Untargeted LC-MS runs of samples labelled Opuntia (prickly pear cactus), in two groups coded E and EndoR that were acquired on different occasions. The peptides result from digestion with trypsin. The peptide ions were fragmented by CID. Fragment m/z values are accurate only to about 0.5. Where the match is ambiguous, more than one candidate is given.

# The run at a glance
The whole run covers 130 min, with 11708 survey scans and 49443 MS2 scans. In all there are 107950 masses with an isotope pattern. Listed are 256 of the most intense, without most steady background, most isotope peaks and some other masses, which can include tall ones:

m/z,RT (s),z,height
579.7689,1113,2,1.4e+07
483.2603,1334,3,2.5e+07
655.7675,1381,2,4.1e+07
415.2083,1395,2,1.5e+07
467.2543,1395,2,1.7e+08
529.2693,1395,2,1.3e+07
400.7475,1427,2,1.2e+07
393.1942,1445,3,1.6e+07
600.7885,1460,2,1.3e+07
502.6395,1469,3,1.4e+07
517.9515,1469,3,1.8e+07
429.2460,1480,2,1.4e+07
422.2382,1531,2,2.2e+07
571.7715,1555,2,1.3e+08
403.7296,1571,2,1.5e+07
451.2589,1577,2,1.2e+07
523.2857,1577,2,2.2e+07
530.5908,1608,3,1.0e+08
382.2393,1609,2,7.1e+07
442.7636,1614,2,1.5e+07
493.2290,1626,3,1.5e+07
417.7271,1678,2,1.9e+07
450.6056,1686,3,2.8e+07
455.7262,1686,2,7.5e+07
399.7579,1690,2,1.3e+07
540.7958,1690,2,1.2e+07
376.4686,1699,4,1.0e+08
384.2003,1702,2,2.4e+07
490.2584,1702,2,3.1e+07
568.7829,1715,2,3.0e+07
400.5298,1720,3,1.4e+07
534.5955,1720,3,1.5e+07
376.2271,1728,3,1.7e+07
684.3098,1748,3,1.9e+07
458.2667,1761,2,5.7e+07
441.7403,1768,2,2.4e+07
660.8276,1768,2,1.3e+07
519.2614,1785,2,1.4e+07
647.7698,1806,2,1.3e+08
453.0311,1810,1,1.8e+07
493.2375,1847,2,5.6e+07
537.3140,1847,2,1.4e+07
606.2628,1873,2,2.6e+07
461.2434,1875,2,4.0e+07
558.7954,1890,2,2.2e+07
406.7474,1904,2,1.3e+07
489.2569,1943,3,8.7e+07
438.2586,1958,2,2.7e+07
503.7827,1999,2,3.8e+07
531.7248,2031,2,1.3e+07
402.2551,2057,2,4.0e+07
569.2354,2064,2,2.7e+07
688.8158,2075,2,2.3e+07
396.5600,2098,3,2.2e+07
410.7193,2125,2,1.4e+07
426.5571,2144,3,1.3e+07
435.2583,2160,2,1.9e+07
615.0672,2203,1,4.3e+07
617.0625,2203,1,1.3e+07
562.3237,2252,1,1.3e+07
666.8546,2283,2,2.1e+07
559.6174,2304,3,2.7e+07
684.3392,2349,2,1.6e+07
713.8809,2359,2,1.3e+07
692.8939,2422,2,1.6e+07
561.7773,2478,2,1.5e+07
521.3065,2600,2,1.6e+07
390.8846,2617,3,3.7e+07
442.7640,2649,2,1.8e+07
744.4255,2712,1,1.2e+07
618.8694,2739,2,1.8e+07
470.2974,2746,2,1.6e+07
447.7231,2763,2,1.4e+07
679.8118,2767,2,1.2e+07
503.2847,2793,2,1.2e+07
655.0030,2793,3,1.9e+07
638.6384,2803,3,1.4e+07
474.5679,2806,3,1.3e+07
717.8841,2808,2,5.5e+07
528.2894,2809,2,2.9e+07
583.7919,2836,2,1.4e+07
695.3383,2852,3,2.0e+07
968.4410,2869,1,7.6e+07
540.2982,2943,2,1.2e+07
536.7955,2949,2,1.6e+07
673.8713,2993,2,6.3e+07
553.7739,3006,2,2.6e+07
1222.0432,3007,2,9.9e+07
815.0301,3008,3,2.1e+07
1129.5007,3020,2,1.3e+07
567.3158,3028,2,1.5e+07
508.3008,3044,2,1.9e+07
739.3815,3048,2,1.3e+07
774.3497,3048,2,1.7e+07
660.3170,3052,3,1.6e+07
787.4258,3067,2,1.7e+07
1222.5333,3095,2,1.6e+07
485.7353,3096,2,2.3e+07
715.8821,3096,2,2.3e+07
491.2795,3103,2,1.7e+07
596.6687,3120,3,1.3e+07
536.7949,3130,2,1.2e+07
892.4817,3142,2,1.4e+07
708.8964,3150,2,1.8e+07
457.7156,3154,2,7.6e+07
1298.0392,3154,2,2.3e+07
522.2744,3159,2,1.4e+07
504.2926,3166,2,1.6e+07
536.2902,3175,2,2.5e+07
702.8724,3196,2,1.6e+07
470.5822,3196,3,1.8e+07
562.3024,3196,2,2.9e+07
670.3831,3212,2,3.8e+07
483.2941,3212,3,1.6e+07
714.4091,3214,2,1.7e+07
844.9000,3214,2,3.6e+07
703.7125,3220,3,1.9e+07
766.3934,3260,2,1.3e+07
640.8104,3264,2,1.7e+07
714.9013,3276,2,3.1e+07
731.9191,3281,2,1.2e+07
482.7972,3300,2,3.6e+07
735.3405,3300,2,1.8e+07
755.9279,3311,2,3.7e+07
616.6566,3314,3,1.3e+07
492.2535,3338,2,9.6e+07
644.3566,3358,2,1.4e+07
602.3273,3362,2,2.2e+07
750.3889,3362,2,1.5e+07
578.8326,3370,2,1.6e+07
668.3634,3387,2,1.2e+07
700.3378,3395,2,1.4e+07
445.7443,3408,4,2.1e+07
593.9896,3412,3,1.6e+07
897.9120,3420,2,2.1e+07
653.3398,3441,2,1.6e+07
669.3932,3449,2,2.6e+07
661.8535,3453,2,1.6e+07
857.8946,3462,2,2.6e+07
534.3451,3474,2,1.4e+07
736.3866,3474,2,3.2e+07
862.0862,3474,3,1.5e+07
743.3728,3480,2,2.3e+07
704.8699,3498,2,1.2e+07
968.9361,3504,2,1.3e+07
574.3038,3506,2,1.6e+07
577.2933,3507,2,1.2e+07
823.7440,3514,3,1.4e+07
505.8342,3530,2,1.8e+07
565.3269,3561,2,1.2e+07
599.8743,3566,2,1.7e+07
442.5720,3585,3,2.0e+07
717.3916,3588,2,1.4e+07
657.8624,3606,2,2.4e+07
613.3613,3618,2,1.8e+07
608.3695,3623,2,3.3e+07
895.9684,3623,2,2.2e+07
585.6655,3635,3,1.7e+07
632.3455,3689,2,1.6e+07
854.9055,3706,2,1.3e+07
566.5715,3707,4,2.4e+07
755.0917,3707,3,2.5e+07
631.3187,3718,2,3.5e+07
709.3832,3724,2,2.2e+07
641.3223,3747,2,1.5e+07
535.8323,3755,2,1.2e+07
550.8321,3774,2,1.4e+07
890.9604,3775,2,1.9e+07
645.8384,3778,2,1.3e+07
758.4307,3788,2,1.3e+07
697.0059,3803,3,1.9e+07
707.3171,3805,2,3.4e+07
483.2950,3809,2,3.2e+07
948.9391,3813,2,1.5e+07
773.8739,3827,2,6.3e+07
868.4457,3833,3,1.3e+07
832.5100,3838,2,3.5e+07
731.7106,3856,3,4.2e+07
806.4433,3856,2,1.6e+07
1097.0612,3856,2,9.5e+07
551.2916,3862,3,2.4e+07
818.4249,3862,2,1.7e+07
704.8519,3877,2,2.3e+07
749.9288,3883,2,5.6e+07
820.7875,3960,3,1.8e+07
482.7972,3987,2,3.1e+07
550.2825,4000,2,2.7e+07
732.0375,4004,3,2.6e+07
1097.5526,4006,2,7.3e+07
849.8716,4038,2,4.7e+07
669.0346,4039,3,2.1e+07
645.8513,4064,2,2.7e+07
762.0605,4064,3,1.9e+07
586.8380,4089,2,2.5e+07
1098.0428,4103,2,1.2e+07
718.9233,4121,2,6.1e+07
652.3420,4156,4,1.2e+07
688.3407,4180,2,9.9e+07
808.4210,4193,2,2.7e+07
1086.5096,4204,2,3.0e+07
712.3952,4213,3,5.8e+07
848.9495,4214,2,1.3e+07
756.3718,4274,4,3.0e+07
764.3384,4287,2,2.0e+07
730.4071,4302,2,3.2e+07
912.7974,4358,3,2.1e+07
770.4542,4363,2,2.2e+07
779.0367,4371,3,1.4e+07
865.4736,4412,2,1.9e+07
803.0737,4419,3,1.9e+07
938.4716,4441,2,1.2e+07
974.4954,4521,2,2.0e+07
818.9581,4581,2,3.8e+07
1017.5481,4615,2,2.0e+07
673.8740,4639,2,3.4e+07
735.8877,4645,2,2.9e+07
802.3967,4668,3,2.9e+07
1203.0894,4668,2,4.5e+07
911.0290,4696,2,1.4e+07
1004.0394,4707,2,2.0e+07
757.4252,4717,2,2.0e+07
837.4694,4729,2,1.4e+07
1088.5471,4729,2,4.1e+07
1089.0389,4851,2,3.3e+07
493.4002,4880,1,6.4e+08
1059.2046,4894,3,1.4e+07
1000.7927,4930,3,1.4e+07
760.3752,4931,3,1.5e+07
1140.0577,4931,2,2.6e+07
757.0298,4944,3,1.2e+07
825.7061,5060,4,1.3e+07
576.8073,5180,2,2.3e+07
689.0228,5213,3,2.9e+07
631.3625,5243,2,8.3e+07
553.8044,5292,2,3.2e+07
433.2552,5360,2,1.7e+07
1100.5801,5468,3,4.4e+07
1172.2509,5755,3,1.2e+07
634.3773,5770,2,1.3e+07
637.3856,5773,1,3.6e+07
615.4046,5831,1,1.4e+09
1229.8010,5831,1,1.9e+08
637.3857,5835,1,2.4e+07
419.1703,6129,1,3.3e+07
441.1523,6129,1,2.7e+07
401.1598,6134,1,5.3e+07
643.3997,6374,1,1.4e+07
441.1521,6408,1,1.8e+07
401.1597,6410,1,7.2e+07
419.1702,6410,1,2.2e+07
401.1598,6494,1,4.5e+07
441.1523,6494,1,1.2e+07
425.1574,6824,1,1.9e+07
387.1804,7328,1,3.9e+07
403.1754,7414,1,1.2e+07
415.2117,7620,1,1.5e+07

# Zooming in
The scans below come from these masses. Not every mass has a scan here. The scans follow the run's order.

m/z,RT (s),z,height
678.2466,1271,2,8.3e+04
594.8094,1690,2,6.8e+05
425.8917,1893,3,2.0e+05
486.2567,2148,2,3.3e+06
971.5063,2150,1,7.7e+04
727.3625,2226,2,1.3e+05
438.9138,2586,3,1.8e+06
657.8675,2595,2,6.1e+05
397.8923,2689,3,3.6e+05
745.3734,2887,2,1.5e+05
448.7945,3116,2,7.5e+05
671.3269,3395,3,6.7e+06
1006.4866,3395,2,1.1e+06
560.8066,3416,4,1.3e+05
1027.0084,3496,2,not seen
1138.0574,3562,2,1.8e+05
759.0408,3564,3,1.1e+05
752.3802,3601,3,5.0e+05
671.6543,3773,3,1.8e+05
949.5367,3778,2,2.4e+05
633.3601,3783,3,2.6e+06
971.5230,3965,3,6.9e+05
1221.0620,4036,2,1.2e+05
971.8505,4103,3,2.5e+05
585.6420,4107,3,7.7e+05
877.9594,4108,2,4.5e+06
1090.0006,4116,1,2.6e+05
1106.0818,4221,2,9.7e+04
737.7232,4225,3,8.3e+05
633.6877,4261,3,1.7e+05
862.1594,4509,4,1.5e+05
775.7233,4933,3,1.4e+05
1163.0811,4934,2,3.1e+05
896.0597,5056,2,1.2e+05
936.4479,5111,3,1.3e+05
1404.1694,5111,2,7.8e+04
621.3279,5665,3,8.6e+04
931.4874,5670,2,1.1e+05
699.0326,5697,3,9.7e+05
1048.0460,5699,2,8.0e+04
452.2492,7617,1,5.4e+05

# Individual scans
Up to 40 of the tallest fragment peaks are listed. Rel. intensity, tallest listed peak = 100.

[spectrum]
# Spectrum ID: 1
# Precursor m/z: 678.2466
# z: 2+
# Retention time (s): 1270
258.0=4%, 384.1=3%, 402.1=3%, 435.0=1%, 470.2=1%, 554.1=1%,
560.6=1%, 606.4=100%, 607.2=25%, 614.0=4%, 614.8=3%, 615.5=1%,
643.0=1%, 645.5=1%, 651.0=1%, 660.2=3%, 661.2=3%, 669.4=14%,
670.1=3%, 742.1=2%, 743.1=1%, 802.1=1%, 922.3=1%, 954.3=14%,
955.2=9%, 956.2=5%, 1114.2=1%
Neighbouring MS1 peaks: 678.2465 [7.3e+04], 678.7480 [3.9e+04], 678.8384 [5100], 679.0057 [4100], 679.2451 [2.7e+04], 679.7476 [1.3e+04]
Peptide: GAP[+15.9949]C[+57.0215]PDGMC[+57.0215]C[+57.0215]SK (0.85)
Peak identities: 554.1 y4, 742.1 y6, 954.3 y8, 402.1 b4, 614.0 b6, 384.1 b4-H2O, 669.4 parent-H2O++, 743.1 y6 isotope, 955.2 y8 isotope

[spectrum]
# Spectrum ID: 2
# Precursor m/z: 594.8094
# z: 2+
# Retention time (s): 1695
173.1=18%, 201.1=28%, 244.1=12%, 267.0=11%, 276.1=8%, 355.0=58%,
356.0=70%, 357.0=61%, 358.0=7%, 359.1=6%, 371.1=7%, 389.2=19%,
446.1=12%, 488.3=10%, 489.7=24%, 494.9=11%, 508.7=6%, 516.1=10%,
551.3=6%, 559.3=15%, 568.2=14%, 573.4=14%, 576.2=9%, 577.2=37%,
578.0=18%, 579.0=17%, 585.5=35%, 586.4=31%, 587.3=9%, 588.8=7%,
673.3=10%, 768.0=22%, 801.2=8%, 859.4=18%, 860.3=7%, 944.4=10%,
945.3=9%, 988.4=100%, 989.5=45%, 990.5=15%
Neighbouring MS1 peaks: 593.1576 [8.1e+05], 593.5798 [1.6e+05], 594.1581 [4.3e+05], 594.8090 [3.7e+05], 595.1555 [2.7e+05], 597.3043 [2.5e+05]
Peptide: TVEDANAVIEK (0.99)
Peak identities: 276.1 y2, 389.2 y3, 488.3 y4, 559.3 y5, 673.3 y6, 859.4 y8, 988.4 y9, 494.9 y9++, 201.1 b2, 516.1 b5, 371.1 y3-H2O, 173.1 a2, 585.5 parent-H2O++, 860.3 y8 isotope, 989.5 y9 isotope

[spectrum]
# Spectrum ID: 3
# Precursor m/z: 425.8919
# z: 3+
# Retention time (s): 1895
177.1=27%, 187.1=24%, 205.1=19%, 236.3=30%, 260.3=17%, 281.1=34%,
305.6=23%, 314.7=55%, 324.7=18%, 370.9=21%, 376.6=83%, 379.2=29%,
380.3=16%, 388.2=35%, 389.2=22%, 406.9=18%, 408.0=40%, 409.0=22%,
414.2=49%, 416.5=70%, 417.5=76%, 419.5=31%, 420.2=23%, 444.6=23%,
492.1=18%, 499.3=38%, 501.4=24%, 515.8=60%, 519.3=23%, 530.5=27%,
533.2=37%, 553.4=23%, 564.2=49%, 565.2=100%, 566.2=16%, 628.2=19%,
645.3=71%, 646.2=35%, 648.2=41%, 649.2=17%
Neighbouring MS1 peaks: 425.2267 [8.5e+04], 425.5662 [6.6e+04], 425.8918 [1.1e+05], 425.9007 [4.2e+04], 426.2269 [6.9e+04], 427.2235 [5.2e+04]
Peptide: KQEIEEMLQK (0.99)
Peak identities: 388.2 y3, 519.3 y4, 260.3 y4++, 648.2 y5, 324.7 y5++, 499.3 b4, 628.2 b5, 314.7 b5++, 379.2 b6++, 444.6 b7++, 565.2 b9++, 305.6 b5-H2O++, 420.2 parent-H2O+++, 649.2 y5 isotope

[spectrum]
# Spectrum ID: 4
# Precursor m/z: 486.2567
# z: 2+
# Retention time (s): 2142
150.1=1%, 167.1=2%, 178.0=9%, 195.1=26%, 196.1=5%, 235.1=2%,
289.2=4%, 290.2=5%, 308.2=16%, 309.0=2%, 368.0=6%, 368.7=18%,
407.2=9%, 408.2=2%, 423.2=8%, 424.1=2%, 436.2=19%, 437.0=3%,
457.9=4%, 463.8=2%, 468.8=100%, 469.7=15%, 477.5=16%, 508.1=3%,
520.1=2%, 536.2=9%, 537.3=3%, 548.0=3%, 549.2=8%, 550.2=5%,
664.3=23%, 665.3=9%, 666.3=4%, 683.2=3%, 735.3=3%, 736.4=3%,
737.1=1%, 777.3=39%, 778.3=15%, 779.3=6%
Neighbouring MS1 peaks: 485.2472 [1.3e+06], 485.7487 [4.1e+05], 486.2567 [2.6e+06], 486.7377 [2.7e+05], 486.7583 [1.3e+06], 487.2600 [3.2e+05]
Peptide: GHLDIFGGR (0.99)
Peak identities: 289.2 y3, 436.2 y4, 549.2 y5, 664.3 y6, 777.3 y7, 457.9 y8++, 195.1 b2, 308.2 b3, 423.2 b4, 536.2 b5, 683.2 b6, 290.2 b3-H2O, 167.1 a2, 508.1 a5, 477.5 parent-H2O++, 424.1 b4 isotope, 437.0 y4 isotope, 537.3 b5 isotope, 778.3 y7 isotope

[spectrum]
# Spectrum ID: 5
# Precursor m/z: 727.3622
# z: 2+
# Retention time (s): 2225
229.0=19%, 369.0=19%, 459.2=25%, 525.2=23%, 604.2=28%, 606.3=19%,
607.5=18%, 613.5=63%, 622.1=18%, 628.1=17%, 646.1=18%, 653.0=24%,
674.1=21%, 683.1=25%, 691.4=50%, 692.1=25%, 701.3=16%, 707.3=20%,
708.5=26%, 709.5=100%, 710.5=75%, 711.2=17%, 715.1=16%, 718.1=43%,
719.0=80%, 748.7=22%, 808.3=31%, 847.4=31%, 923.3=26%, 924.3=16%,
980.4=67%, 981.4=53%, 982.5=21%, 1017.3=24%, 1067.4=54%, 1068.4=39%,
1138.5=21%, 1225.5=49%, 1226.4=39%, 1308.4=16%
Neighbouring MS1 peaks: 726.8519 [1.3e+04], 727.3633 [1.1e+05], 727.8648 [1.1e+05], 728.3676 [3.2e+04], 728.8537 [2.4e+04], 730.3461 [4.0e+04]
Peptide: VESASGDTTFQALK (0.99)
Peak identities: 459.2 y4, 606.3 y5, 707.3 y6, 808.3 y7, 923.3 y8, 980.4 y9, 1067.4 y10, 1138.5 y11, 1225.5 y12, 613.5 y12++, 229.0 b2, 646.1 b7, 525.2 y10-H2O++, 604.2 y12-H2O++, 369.0 b4-H2O, 628.1 b7-H2O, 718.1 parent-H2O++, 924.3 y8 isotope, 981.4 y9 isotope, 1068.4 y10 isotope, 1226.4 y12 isotope

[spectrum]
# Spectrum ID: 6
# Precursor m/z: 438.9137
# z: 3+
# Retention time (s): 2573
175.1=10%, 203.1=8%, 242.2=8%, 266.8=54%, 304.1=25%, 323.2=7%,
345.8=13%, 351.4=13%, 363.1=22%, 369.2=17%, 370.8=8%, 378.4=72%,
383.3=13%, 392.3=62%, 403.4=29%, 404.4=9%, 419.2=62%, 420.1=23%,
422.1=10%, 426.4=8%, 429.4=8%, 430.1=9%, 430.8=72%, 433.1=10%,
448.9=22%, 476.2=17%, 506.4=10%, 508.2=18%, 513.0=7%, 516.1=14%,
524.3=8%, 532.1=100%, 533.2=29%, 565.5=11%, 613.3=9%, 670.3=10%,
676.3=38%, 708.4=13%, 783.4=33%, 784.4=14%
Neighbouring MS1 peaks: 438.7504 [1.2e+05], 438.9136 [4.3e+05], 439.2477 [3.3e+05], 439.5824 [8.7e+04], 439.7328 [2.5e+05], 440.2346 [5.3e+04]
Peptide: LKELEGIIDER (0.99)
Peak identities: 175.1 y1, 304.1 y2, 419.2 y3, 532.1 y4, 266.8 y4++, 323.2 y5++, 242.2 b2, 613.3 b5, 670.3 b6, 783.4 b7, 392.3 b7++, 448.9 b8++, 506.4 b9++, 383.3 b7-H2O++, 433.1 parent-H2O+++, 420.1 y3 isotope, 533.2 y4 isotope, 784.4 b7 isotope

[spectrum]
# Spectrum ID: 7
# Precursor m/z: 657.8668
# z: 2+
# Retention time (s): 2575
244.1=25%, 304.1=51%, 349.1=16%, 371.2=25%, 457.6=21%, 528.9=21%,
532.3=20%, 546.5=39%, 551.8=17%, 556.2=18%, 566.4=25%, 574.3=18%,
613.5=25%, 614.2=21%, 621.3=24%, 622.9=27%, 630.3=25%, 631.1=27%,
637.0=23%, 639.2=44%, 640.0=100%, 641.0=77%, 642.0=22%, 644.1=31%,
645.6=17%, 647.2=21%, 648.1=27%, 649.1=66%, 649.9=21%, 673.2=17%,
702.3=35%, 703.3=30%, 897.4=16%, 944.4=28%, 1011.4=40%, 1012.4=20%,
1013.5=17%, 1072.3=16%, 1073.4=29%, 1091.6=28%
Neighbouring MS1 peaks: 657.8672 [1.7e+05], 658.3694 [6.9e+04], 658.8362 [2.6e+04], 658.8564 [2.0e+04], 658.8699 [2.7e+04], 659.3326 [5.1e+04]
The same neutral mass as scan 6, in a different charge state and at about the same time. Shared peaks include that scan's b5, y2 and y4.
Peptide: LKELEGIIDER (0.99)
Peak identities: 304.1 y2, 532.3 y4, 645.6 y5, 702.3 y6, 944.4 y8, 1073.4 y9, 371.2 b3, 613.5 b5, 1011.4 b9, 649.1 parent-H2O++, 1012.4 b9 isotope

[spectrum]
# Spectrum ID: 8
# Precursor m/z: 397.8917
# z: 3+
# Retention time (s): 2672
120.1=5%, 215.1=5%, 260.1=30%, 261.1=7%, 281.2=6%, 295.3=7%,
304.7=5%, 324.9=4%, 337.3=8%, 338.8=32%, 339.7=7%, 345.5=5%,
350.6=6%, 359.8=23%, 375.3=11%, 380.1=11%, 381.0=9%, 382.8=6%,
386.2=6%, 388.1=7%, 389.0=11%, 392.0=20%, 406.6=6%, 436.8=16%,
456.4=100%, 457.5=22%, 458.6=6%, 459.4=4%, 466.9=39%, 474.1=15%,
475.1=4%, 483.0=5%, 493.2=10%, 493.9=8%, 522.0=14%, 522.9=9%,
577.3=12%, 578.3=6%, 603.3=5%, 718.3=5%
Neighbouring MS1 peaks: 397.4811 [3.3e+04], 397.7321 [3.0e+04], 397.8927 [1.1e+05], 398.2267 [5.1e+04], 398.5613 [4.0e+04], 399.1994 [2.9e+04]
Peptide: FKLEAEVDIK (0.99)
Peak identities: 260.1 y2, 375.3 y3, 474.1 y4, 603.3 y5, 389.0 b3, 295.3 b5++, 718.3 b6, 359.8 b6++, 466.9 b8++, 392.0 parent-H2O+++, 475.1 y4 isotope

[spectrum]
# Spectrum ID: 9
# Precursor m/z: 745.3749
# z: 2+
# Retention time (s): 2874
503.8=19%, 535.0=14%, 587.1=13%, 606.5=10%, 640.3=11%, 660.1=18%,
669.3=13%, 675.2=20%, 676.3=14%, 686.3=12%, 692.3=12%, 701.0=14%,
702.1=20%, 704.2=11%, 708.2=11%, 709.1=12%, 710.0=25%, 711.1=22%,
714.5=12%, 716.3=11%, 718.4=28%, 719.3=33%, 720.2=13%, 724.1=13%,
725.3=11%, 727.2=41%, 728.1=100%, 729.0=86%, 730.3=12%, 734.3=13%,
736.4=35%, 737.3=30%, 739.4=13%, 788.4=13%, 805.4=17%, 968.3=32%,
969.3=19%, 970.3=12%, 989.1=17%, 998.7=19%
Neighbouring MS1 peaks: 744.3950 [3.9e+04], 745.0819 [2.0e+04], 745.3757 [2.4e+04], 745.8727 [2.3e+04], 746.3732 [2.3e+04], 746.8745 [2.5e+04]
Peptide: NLEDETLSDNIVK (0.60)
Peak identities: 675.2 y6, 788.4 y7, 702.1 b6, 736.4 parent-H2O++

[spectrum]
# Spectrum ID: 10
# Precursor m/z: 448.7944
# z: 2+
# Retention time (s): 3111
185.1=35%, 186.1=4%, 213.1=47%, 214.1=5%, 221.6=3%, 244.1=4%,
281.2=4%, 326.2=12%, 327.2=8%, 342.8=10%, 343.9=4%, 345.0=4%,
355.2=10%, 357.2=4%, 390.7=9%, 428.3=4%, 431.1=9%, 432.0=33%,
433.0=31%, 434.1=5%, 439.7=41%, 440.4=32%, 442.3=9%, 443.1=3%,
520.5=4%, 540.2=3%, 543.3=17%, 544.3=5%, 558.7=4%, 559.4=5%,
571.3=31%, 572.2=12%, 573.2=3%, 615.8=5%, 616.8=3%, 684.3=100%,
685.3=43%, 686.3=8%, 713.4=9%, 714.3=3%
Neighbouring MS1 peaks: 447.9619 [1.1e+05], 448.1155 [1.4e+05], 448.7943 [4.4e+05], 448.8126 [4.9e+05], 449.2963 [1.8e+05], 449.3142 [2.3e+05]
Peptide: LVIPVDLK (0.55); or LVLVDLPK (0.05)
Another sequence also explains some of the peaks.
Peak identities (first sequence): 571.3 y5, 684.3 y6, 342.8 y6++, 213.1 b2, 326.2 b3, 357.2 y3-H2O, 185.1 a2, 439.7 parent-H2O++, 572.2 y5 isotope, 685.3 y6 isotope

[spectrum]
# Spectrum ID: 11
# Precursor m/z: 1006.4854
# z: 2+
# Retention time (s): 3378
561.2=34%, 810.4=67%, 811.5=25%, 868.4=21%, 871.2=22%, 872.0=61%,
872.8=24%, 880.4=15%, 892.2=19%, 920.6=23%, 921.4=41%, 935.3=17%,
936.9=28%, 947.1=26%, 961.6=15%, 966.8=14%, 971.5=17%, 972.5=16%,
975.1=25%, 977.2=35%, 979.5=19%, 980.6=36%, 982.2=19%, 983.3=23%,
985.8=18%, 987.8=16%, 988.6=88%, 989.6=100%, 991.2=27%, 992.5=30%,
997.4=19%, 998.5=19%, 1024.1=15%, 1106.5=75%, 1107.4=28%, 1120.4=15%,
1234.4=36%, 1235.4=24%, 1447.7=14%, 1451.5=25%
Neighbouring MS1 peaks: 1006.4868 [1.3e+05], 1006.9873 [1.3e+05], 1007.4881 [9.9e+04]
Peptide: NYDATNVKDVESDMGILK (0.90)
Peak identities: 561.2 y5, 892.2 y8, 991.2 y9, 1106.5 y10, 1234.4 y11, 1447.7 y13, 810.4 y15++, 1120.4 b10, 1451.5 b13, 997.4 parent-H2O++, 1107.4 y10 isotope, 1235.4 y11 isotope

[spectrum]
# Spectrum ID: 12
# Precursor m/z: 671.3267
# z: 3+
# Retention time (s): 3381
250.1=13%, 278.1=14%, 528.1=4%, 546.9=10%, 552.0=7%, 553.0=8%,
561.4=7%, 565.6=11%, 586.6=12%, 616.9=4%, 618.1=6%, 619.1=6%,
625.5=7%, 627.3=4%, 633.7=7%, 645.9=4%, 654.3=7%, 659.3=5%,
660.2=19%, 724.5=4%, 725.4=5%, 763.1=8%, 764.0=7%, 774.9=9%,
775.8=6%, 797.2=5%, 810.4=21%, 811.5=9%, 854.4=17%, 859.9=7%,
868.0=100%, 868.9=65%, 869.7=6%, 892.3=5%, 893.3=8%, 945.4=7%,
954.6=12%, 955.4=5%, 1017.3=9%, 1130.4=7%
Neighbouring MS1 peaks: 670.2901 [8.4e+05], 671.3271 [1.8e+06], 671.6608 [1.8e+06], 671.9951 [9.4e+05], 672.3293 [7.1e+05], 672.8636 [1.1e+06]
Same neutral mass as scan 11, at another charge and at about the same time. The peaks in common include that scan's y5, y8 and y15++.
Peptide: NYDATNVKDVESDMGILK (0.90)
Peak identities: 561.4 y5, 892.3 y8, 618.1 y11++, 724.5 y13++, 774.9 y14++, 810.4 y15++, 868.0 y16++, 278.1 b2, 625.5 b11++, 250.1 a2, 660.2 b12-H2O++ or b12-NH3++

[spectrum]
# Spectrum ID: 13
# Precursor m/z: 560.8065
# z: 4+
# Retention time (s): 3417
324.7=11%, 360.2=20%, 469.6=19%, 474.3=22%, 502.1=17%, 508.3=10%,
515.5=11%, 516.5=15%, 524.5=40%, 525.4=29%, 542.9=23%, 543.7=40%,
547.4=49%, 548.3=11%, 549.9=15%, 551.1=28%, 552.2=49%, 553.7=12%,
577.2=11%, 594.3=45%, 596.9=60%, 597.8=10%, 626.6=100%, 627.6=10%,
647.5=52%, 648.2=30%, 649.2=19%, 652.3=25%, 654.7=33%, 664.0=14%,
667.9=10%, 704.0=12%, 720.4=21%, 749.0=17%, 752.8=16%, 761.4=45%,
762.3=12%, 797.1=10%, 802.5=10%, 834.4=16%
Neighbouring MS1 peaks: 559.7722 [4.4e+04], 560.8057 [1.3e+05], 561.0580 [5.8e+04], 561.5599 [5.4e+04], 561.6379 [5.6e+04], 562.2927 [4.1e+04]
Peptide: HLVLNAADLTVDSASVSFKPR (0.90)
Peak identities: 596.9 y11++, 647.5 y12++, 704.0 y13++, 761.4 y14++, 797.1 y15++, 577.2 b5, 648.2 b6, 324.7 b6++, 360.2 b7++, 834.4 b8, 474.3 b9++, 524.5 b10++, 802.5 y7-H2O, 547.4 y4 or y10++

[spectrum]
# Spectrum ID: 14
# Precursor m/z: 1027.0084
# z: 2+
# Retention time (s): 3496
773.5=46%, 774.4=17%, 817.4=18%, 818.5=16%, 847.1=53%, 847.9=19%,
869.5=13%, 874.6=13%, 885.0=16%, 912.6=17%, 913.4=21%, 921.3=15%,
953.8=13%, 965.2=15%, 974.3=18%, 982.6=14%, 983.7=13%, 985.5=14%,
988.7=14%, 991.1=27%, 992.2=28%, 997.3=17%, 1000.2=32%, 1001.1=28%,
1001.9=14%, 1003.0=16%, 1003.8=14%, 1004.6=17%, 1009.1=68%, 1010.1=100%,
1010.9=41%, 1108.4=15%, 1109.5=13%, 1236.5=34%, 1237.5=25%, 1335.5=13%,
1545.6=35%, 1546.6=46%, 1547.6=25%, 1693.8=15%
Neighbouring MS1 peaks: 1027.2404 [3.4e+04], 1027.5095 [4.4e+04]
Peptide: C[+57.0215]TVFPLVQNQQYEEVAK (0.90)
Peak identities: 1108.4 y9, 1236.5 y10, 1335.5 y11, 1545.6 y13, 773.5 y13++, 847.1 y14++, 817.4 b7, 1237.5 y10 isotope

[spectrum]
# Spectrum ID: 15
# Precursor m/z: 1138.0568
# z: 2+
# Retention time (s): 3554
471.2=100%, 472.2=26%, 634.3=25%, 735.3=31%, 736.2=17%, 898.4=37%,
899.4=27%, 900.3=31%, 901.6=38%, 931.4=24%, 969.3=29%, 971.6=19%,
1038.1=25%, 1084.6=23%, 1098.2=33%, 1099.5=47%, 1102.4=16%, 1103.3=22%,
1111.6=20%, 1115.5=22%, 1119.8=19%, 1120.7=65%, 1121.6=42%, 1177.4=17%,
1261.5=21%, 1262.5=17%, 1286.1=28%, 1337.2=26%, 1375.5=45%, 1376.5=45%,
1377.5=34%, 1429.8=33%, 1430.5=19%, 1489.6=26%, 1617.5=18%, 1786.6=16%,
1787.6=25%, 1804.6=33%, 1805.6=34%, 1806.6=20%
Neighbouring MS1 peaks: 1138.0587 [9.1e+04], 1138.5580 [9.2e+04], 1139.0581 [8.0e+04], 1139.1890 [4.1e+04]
Peptide: LSC[+57.0215]LGQQINYEAYTYPVQK (0.99)
Peak identities: 471.2 y4, 634.3 y5, 735.3 y6, 898.4 y7, 969.3 y8, 1261.5 y10, 1375.5 y11, 901.6 y15++, 1038.1 y17++, 900.3 b8, 1177.4 b10, 1804.6 b15, 1787.6 b15-NH3, 472.2 y4 isotope, 736.2 y6 isotope, 899.4 y7 isotope, 1262.5 y10 isotope, 1376.5 y11 isotope, 1805.6 b15 isotope

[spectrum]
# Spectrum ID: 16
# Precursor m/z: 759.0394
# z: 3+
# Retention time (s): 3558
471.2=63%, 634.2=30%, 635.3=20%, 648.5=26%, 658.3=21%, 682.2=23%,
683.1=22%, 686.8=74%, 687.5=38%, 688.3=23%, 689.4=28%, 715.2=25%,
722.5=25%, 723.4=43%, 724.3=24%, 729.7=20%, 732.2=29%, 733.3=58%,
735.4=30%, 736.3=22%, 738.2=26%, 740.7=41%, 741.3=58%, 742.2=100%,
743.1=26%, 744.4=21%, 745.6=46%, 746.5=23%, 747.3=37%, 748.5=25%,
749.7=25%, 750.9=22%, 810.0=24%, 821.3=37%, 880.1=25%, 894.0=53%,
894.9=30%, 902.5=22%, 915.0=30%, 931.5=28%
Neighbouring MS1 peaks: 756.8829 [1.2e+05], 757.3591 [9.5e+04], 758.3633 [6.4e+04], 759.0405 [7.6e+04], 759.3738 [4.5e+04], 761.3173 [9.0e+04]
Same neutral mass as scan 15, at another charge and at about the same time. The peaks in common include scan 15's y4, y5 and y6.
Peptide: LSC[+57.0215]LGQQINYEAYTYPVQK (0.90)
Peak identities: 471.2 y4, 634.2 y5, 735.4 y6, 689.4 b12++, 821.3 b14++, 894.0 b15-H2O++

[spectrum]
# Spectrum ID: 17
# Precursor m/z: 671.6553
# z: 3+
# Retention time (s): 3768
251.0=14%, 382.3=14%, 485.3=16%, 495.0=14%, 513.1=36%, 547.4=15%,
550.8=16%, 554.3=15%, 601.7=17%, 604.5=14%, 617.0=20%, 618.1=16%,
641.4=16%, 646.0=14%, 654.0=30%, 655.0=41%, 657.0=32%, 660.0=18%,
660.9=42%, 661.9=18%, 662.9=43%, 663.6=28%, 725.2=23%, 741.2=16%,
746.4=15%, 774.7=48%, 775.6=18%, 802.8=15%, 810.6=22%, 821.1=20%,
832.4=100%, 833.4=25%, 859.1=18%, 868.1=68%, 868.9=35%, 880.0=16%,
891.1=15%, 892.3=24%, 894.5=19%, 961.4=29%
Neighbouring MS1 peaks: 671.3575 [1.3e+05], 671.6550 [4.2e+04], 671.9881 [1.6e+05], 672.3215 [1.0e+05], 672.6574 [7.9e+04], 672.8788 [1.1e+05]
Peptide: N[+0.9840]YDATNVKDVESDMGILK (0.45); or NYDATN[+0.9840]VKDVESDMGILK (0.35)
The site of the modification is ambiguous.
Peak identities (first sequence): 382.3 y7++, 892.3 y8, 554.3 y10++, 774.7 y14++, 810.6 y15++, 868.1 y16++, 821.1 b15++, 746.4 y7-NH3, 859.1 y16-H2O++, 617.0 b11-H2O++, 251.0 a2

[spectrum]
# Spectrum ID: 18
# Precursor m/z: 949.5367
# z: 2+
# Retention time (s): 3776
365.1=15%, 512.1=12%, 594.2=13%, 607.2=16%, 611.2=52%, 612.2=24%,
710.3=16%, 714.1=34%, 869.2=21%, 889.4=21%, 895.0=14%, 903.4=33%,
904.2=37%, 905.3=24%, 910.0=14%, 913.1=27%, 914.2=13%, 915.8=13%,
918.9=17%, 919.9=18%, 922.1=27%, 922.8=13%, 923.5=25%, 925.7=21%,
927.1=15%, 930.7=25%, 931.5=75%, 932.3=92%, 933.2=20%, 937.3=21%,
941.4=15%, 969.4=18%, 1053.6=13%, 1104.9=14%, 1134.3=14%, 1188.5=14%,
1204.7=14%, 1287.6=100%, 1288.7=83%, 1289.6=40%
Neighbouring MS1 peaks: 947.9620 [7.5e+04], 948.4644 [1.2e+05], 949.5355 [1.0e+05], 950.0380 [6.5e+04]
Peptide: NHLFVPGPVNIPEPVIR (0.90)
Peak identities: 710.3 y6, 937.3 y8, 1287.6 y12, 365.1 b3, 512.1 b4, 611.2 b5, 1188.5 b11, 594.2 b5-NH3, 612.2 b5 isotope, 1288.7 y12 isotope

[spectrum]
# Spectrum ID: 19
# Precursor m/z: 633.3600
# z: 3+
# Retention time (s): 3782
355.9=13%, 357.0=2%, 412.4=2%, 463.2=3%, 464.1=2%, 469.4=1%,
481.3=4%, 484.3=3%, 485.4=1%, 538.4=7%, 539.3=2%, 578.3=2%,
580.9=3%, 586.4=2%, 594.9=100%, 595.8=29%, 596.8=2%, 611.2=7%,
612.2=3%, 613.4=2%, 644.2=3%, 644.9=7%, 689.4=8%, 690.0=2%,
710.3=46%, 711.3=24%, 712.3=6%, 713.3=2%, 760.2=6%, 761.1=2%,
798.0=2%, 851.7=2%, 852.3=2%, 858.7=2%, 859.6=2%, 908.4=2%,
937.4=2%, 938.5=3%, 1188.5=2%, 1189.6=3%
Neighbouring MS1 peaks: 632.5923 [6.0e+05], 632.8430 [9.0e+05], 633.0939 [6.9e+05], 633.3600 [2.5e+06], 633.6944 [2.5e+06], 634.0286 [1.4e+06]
The same neutral mass as scan 18, at another charge and at about the same time. Shared peaks include scan 18's b5, b11, y6 and y8.
Peptide: NHLFVPGPVNIPEPVIR (0.90)
Peak identities: 484.3 y4, 710.3 y6, 355.9 y6++, 937.4 y8, 644.2 y12++, 611.2 b5, 481.3 b9++, 538.4 b10++, 1188.5 b11, 594.9 b11++, 485.4 y4 isotope, 612.2 b5 isotope, 711.3 y6 isotope

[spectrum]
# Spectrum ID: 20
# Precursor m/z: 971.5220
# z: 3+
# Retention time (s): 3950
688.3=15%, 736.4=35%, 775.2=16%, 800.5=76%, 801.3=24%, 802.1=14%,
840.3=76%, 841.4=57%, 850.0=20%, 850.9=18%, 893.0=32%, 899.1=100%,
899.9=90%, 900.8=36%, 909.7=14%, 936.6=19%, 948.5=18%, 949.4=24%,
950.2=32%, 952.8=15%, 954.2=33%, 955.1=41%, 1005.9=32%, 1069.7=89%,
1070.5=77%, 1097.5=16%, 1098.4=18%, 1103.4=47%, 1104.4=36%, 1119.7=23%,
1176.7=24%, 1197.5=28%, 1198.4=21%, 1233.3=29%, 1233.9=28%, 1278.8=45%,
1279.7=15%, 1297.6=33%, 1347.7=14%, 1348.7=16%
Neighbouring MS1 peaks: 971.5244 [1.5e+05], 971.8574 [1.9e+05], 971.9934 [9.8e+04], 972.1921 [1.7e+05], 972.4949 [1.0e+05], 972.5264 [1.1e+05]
Peptide: SMTQNNVGALVVVKPGEQTSIAGIITER (0.90)
Peak identities: 688.3 y6, 736.4 y14++, 800.5 y15++, 850.0 y16++, 949.4 y18++, 1005.9 y19++, 1069.7 y21++, 1233.3 y24++, 1297.6 y25++, 1347.7 y26++, 899.1 y26+++, 775.2 b7, 1097.5 b11-H2O

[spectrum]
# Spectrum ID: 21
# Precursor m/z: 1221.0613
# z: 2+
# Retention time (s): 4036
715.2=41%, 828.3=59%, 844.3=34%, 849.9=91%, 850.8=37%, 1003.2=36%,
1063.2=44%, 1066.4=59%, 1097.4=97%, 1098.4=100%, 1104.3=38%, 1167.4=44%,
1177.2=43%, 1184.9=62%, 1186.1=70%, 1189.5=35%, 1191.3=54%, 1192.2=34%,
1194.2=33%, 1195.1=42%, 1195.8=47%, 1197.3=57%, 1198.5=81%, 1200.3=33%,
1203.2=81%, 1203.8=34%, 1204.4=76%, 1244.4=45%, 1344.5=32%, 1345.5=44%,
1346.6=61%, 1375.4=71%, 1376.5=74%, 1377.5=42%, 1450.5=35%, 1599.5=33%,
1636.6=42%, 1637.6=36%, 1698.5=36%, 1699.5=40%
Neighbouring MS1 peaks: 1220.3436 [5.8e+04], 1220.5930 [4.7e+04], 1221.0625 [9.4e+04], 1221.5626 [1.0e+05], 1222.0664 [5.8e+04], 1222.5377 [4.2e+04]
Peptide: KFGGDTPYSIMFGPDIC[+57.0215]GYSTK (0.60)
Peak identities: 715.2 y6, 828.3 y7, 1097.4 y10, 1244.4 y11, 1375.4 y12, 1066.4 b10, 1344.5 b12, 1376.5 y12 isotope

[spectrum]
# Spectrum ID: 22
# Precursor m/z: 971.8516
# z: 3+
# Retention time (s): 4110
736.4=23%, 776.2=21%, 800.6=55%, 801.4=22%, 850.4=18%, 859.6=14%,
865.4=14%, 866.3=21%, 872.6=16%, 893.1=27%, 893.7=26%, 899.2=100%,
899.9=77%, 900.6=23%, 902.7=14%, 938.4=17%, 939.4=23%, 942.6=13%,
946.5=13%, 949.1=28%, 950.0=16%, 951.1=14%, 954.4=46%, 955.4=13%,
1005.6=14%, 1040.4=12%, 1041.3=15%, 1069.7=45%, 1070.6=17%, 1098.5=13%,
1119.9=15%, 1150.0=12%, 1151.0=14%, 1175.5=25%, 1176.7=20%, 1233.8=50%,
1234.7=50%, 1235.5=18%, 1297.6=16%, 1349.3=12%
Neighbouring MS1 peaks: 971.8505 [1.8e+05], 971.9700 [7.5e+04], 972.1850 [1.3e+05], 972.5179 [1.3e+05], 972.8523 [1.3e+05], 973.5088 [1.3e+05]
Against scan 20, the neutral mass is about 0.99 Da heavier. Shared peaks include that scan's y14++, y15++, y16++, y18++, y19++ and y21++.
Peptide: SMTQNN[+0.9840]VGALVVVKPGEQTSIAGIITER (0.55); or SMTQN[+0.9840]NVGALVVVKPGEQTSIAGIITER (0.25)
The site of the modification is ambiguous.
Peak identities (first sequence): 872.6 y8, 736.4 y14++, 800.6 y15++, 850.4 y16++, 899.9 y17++, 949.1 y18++, 1005.6 y19++, 1041.3 y20++, 1069.7 y21++, 1176.7 y23++, 1233.8 y24++, 776.2 b7, 1098.5 b11-H2O

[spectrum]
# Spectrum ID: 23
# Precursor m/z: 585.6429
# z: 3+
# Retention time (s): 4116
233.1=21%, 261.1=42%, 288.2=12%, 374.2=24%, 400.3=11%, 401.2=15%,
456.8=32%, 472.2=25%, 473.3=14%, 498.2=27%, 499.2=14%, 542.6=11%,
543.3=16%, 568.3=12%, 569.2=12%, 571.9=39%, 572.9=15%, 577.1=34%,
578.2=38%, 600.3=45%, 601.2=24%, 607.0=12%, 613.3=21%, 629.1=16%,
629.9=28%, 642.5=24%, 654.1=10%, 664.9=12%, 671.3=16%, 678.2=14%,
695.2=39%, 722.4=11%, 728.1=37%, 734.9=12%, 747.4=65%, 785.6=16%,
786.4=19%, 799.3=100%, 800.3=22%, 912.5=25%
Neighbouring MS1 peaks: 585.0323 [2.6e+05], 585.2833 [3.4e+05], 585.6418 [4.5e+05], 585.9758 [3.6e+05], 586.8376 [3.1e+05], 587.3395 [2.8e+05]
Peptide: AIELADPMENAGAALIR (0.99)
Peak identities: 288.2 y2, 401.2 y3, 472.2 y4, 543.3 y5, 600.3 y6, 671.3 y7, 571.9 y11++, 629.1 y12++, 664.9 y13++, 786.4 y15++, 498.2 b5, 613.3 b6, 542.6 b10++, 578.2 b11++, 607.0 b12++, 642.5 b13++, 678.2 b14++

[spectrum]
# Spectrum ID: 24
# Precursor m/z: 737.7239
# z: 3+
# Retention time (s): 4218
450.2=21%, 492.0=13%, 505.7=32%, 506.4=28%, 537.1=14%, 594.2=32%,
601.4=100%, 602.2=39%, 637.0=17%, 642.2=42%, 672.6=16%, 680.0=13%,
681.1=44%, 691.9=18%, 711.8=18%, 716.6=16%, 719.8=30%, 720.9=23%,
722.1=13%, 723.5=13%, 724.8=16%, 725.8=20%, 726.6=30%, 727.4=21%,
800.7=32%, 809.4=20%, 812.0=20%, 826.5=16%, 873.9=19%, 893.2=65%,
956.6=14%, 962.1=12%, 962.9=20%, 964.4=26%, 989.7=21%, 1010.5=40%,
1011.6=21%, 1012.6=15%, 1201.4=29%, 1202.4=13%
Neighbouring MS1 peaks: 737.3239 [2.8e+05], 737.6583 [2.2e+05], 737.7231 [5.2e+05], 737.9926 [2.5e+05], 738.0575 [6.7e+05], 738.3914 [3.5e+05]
Peptide: KGELALLTIAPEYAFGSSESK (0.99)
Peak identities: 450.2 y4, 537.1 y5, 594.2 y6, 1201.4 y11, 601.4 y11++, 637.0 y12++, 800.7 y15++, 826.5 b8, 1010.5 b10, 505.7 b10++, 989.7 b19++, 809.4 b15++ or b8-NH3, 1011.6 b10 isotope, 1202.4 y11 isotope

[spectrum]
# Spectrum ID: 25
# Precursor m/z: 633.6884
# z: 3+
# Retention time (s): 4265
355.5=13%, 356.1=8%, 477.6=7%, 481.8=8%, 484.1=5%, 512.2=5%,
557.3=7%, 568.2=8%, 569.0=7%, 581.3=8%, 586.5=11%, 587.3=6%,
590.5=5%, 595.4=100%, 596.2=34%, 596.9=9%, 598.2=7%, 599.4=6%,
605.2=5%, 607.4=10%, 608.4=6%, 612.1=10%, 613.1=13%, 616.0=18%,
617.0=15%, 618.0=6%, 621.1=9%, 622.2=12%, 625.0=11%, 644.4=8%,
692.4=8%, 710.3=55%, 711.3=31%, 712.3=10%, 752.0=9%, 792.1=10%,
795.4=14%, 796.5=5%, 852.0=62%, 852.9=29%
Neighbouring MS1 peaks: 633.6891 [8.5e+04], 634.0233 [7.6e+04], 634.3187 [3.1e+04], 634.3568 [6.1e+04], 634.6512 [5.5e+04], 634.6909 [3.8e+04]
Against scan 19, the neutral mass is about 0.99 Da heavier. The peaks in common include scan 19's y4, y6 and y12++.
Peptide: N[+0.9840]HLFVPGPVNIPEPVIR (0.60); or NHLFVPGPVN[+0.9840]IPEPVIR (0.10)
The site of the modification is ambiguous.
Peak identities (first sequence): 484.1 y4, 613.1 y5, 710.3 y6, 644.4 y12++, 612.1 b5, 481.8 b9++, 355.5 y6++ or b6++, 595.4 b11++ or y16+++, 711.3 y6 isotope

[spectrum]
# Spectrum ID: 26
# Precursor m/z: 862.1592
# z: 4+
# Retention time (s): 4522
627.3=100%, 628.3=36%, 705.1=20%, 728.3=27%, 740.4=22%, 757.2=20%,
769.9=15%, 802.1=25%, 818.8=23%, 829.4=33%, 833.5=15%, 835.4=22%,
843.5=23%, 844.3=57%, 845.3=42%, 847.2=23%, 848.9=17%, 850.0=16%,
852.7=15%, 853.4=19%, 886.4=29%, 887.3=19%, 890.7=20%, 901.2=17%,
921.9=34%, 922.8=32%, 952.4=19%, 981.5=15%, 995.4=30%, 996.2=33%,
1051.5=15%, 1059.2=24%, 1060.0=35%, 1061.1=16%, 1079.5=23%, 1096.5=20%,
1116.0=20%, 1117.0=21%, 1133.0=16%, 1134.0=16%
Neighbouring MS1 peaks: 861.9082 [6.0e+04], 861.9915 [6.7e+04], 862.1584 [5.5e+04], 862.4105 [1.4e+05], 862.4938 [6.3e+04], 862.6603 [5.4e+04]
Peptide: SKQGDSYGEYVLQFADDFSYKDPVDGSVVTK at M+1 (0.90)
Peak identities: 921.9 y17++, 995.4 y18++, 1116.0 y20++, 728.3 b13++, 802.1 b14++, 952.4 b9 or b17++

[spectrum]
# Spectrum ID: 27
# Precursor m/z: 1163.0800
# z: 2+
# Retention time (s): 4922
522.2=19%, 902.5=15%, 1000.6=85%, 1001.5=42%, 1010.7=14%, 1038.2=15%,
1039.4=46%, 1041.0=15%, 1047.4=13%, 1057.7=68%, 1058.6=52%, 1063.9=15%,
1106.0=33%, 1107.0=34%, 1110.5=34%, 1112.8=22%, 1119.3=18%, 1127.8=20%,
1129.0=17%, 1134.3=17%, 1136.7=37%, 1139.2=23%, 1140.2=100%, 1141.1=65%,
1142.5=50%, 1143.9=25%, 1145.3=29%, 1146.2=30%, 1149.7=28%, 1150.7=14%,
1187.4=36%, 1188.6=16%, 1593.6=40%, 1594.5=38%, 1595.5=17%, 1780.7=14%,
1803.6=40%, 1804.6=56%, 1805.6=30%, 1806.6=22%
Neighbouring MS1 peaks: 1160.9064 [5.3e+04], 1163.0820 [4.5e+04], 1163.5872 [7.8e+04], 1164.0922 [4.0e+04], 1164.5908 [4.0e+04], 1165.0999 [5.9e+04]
Peptide: NPNPVPIPLVDMNYLVDSDGR (0.90)
Peak identities: 1593.6 y14, 1803.6 y16, 902.5 y16++, 1000.6 y18++, 1057.7 y19++, 1106.0 y20++, 522.2 b5, 1594.5 y14 isotope

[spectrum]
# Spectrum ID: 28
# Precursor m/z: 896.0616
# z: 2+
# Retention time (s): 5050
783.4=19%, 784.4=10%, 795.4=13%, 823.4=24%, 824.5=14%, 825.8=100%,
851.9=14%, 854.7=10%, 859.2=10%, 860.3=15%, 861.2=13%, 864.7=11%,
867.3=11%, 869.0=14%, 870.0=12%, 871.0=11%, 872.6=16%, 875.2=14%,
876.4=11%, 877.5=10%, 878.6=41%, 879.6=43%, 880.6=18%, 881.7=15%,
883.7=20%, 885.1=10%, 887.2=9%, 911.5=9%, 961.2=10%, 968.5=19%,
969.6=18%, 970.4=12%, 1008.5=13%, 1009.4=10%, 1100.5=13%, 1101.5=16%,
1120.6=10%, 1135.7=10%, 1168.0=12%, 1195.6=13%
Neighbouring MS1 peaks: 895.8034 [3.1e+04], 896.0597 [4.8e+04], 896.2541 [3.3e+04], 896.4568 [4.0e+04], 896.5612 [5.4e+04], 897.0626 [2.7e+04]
Peptide: VALLGAAGGIGQPLSLLIK (0.45); or VAILGAAGGIGQPLSLLIK (0.15)
These differ only by I and L, which have the same mass.
Peak identities (first sequence): 783.4 y7, 911.5 y8, 968.5 y9, 1195.6 y12, 823.4 b10, 1008.5 b12, 1120.6 y11-H2O, 887.2 parent-H2O++, 784.4 y7 isotope, 824.5 b10 isotope, 1009.4 b12 isotope

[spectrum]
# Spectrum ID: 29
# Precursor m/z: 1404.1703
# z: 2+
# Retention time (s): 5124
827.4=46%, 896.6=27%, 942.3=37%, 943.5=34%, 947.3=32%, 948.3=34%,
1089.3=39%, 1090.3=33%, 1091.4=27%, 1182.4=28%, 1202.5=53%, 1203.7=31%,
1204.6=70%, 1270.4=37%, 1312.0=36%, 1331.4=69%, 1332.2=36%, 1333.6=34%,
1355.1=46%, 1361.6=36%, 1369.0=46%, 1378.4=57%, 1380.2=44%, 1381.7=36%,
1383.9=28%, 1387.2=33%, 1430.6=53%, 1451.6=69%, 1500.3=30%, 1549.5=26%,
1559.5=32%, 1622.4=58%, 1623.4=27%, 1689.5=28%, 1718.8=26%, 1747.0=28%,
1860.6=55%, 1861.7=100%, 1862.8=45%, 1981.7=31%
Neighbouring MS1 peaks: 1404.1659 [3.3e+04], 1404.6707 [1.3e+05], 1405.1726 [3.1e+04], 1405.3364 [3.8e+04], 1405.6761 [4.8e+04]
Peptide: IGVSSFSGPDGPFEVEIFDSTETYVK (0.90)
Peak identities: 827.4 y7, 942.3 y8, 1089.3 y9, 1202.5 y10, 1331.4 y11, 1430.6 y12, 1559.5 y13, 1860.6 y16, 1182.4 y21++, 947.3 b10, 1718.8 b17, 1689.5 y14-NH3, 1090.3 y9 isotope, 1203.7 y10 isotope

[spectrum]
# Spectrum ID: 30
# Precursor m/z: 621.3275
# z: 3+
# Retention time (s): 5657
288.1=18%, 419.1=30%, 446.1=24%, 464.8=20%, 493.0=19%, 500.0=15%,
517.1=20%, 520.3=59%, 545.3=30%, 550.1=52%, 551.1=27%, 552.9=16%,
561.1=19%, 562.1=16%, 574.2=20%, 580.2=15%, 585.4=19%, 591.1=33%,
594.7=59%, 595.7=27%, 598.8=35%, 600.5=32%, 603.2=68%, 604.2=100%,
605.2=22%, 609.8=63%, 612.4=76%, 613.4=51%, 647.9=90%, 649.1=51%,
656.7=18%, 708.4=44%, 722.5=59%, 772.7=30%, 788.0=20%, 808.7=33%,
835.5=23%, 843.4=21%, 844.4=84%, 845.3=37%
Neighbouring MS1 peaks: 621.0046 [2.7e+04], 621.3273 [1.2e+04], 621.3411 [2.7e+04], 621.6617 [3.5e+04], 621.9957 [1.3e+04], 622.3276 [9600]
Peptide: NMANPTALLLSSVMMLR (0.90)
Peak identities: 288.1 y2, 419.1 y3, 550.1 y4, 808.7 y15++, 520.3 b10++, 656.7 b13++, 722.5 b14++, 788.0 b15++, 844.4 b16++, 835.5 b16-H2O++, 500.0 a5

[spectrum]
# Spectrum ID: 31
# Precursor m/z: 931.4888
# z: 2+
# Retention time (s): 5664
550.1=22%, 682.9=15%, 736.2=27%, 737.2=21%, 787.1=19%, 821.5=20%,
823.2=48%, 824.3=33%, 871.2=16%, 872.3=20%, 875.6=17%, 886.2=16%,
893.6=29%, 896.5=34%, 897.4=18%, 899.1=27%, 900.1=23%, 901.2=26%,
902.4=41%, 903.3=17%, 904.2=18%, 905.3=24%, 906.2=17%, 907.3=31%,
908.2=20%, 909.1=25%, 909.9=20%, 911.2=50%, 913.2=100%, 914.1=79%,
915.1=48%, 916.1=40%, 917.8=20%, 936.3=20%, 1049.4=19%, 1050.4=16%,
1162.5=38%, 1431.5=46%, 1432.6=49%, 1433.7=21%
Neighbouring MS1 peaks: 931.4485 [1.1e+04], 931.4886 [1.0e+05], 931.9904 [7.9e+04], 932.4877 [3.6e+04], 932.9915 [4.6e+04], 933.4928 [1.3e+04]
Peptide: NMANPTALLLSSVMMLR (0.90)
Peak identities: 550.1 y4, 736.2 y6, 823.2 y7, 936.3 y8, 1049.4 y9, 1162.5 y10, 1431.5 y13, 824.3 y7 isotope, 1050.4 y9 isotope, 1432.6 y13 isotope

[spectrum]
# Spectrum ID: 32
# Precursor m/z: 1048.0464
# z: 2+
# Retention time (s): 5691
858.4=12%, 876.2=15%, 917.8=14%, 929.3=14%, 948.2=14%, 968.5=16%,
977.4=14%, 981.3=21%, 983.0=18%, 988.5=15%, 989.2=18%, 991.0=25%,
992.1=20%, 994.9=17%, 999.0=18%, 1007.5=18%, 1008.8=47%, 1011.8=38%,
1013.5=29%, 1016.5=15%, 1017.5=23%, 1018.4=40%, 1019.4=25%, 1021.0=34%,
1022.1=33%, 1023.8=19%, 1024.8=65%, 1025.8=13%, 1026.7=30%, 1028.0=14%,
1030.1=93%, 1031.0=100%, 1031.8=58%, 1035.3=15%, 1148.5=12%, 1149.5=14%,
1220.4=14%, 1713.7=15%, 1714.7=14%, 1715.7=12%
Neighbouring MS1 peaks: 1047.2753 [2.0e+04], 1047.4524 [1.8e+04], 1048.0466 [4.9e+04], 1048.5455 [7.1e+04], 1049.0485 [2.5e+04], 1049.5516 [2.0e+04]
Peptide: DEHPLANVAATAQALLDAFK (0.90)
Peak identities: 1148.5 y11, 876.2 b8, 1018.4 b10, 858.4 b8-H2O, 929.3 b9-H2O, 1019.4 b10 isotope

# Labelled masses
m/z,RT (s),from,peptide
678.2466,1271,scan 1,GAP[+15.9949]C[+57.0215]PDGMC[+57.0215]C[+57.0215]SK
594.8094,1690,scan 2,TVEDANAVIEK
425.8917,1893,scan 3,KQEIEEMLQK
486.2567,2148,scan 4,GHLDIFGGR
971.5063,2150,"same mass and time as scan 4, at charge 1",GHLDIFGGR
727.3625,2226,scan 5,VESASGDTTFQALK
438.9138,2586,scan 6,LKELEGIIDER
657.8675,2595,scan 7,LKELEGIIDER
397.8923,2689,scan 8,FKLEAEVDIK
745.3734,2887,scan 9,NLEDETLSDNIVK (uncertain)
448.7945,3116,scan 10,LVIPVDLK (uncertain)
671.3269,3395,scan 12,NYDATNVKDVESDMGILK
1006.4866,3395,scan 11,NYDATNVKDVESDMGILK
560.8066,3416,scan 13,HLVLNAADLTVDSASVSFKPR
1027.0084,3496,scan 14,C[+57.0215]TVFPLVQNQQYEEVAK
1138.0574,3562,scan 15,LSC[+57.0215]LGQQINYEAYTYPVQK
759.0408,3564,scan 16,LSC[+57.0215]LGQQINYEAYTYPVQK
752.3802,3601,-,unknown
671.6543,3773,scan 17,N[+0.9840]YDATNVKDVESDMGILK (only a guess)
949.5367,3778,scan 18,NHLFVPGPVNIPEPVIR
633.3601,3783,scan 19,NHLFVPGPVNIPEPVIR
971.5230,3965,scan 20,SMTQNNVGALVVVKPGEQTSIAGIITER
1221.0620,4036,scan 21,KFGGDTPYSIMFGPDIC[+57.0215]GYSTK (uncertain)
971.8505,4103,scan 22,SMTQNN[+0.9840]VGALVVVKPGEQTSIAGIITER (uncertain)
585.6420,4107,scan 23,AIELADPMENAGAALIR
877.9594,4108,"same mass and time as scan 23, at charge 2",AIELADPMENAGAALIR
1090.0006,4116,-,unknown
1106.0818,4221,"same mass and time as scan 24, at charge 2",KGELALLTIAPEYAFGSSESK
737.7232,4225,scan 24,KGELALLTIAPEYAFGSSESK
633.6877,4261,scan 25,N[+0.9840]HLFVPGPVNIPEPVIR (uncertain)
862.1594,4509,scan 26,SKQGDSYGEYVLQFADDFSYKDPVDGSVVTK at M+1
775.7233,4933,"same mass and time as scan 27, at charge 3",NPNPVPIPLVDMNYLVDSDGR
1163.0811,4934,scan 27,NPNPVPIPLVDMNYLVDSDGR
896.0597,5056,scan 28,VALLGAAGGIGQPLSLLIK (only a guess)
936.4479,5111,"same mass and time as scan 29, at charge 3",IGVSSFSGPDGPFEVEIFDSTETYVK
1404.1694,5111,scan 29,IGVSSFSGPDGPFEVEIFDSTETYVK
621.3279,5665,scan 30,NMANPTALLLSSVMMLR
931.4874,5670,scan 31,NMANPTALLLSSVMMLR
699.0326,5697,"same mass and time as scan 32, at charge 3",DEHPLANVAATAQALLDAFK
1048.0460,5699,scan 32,DEHPLANVAATAQALLDAFK
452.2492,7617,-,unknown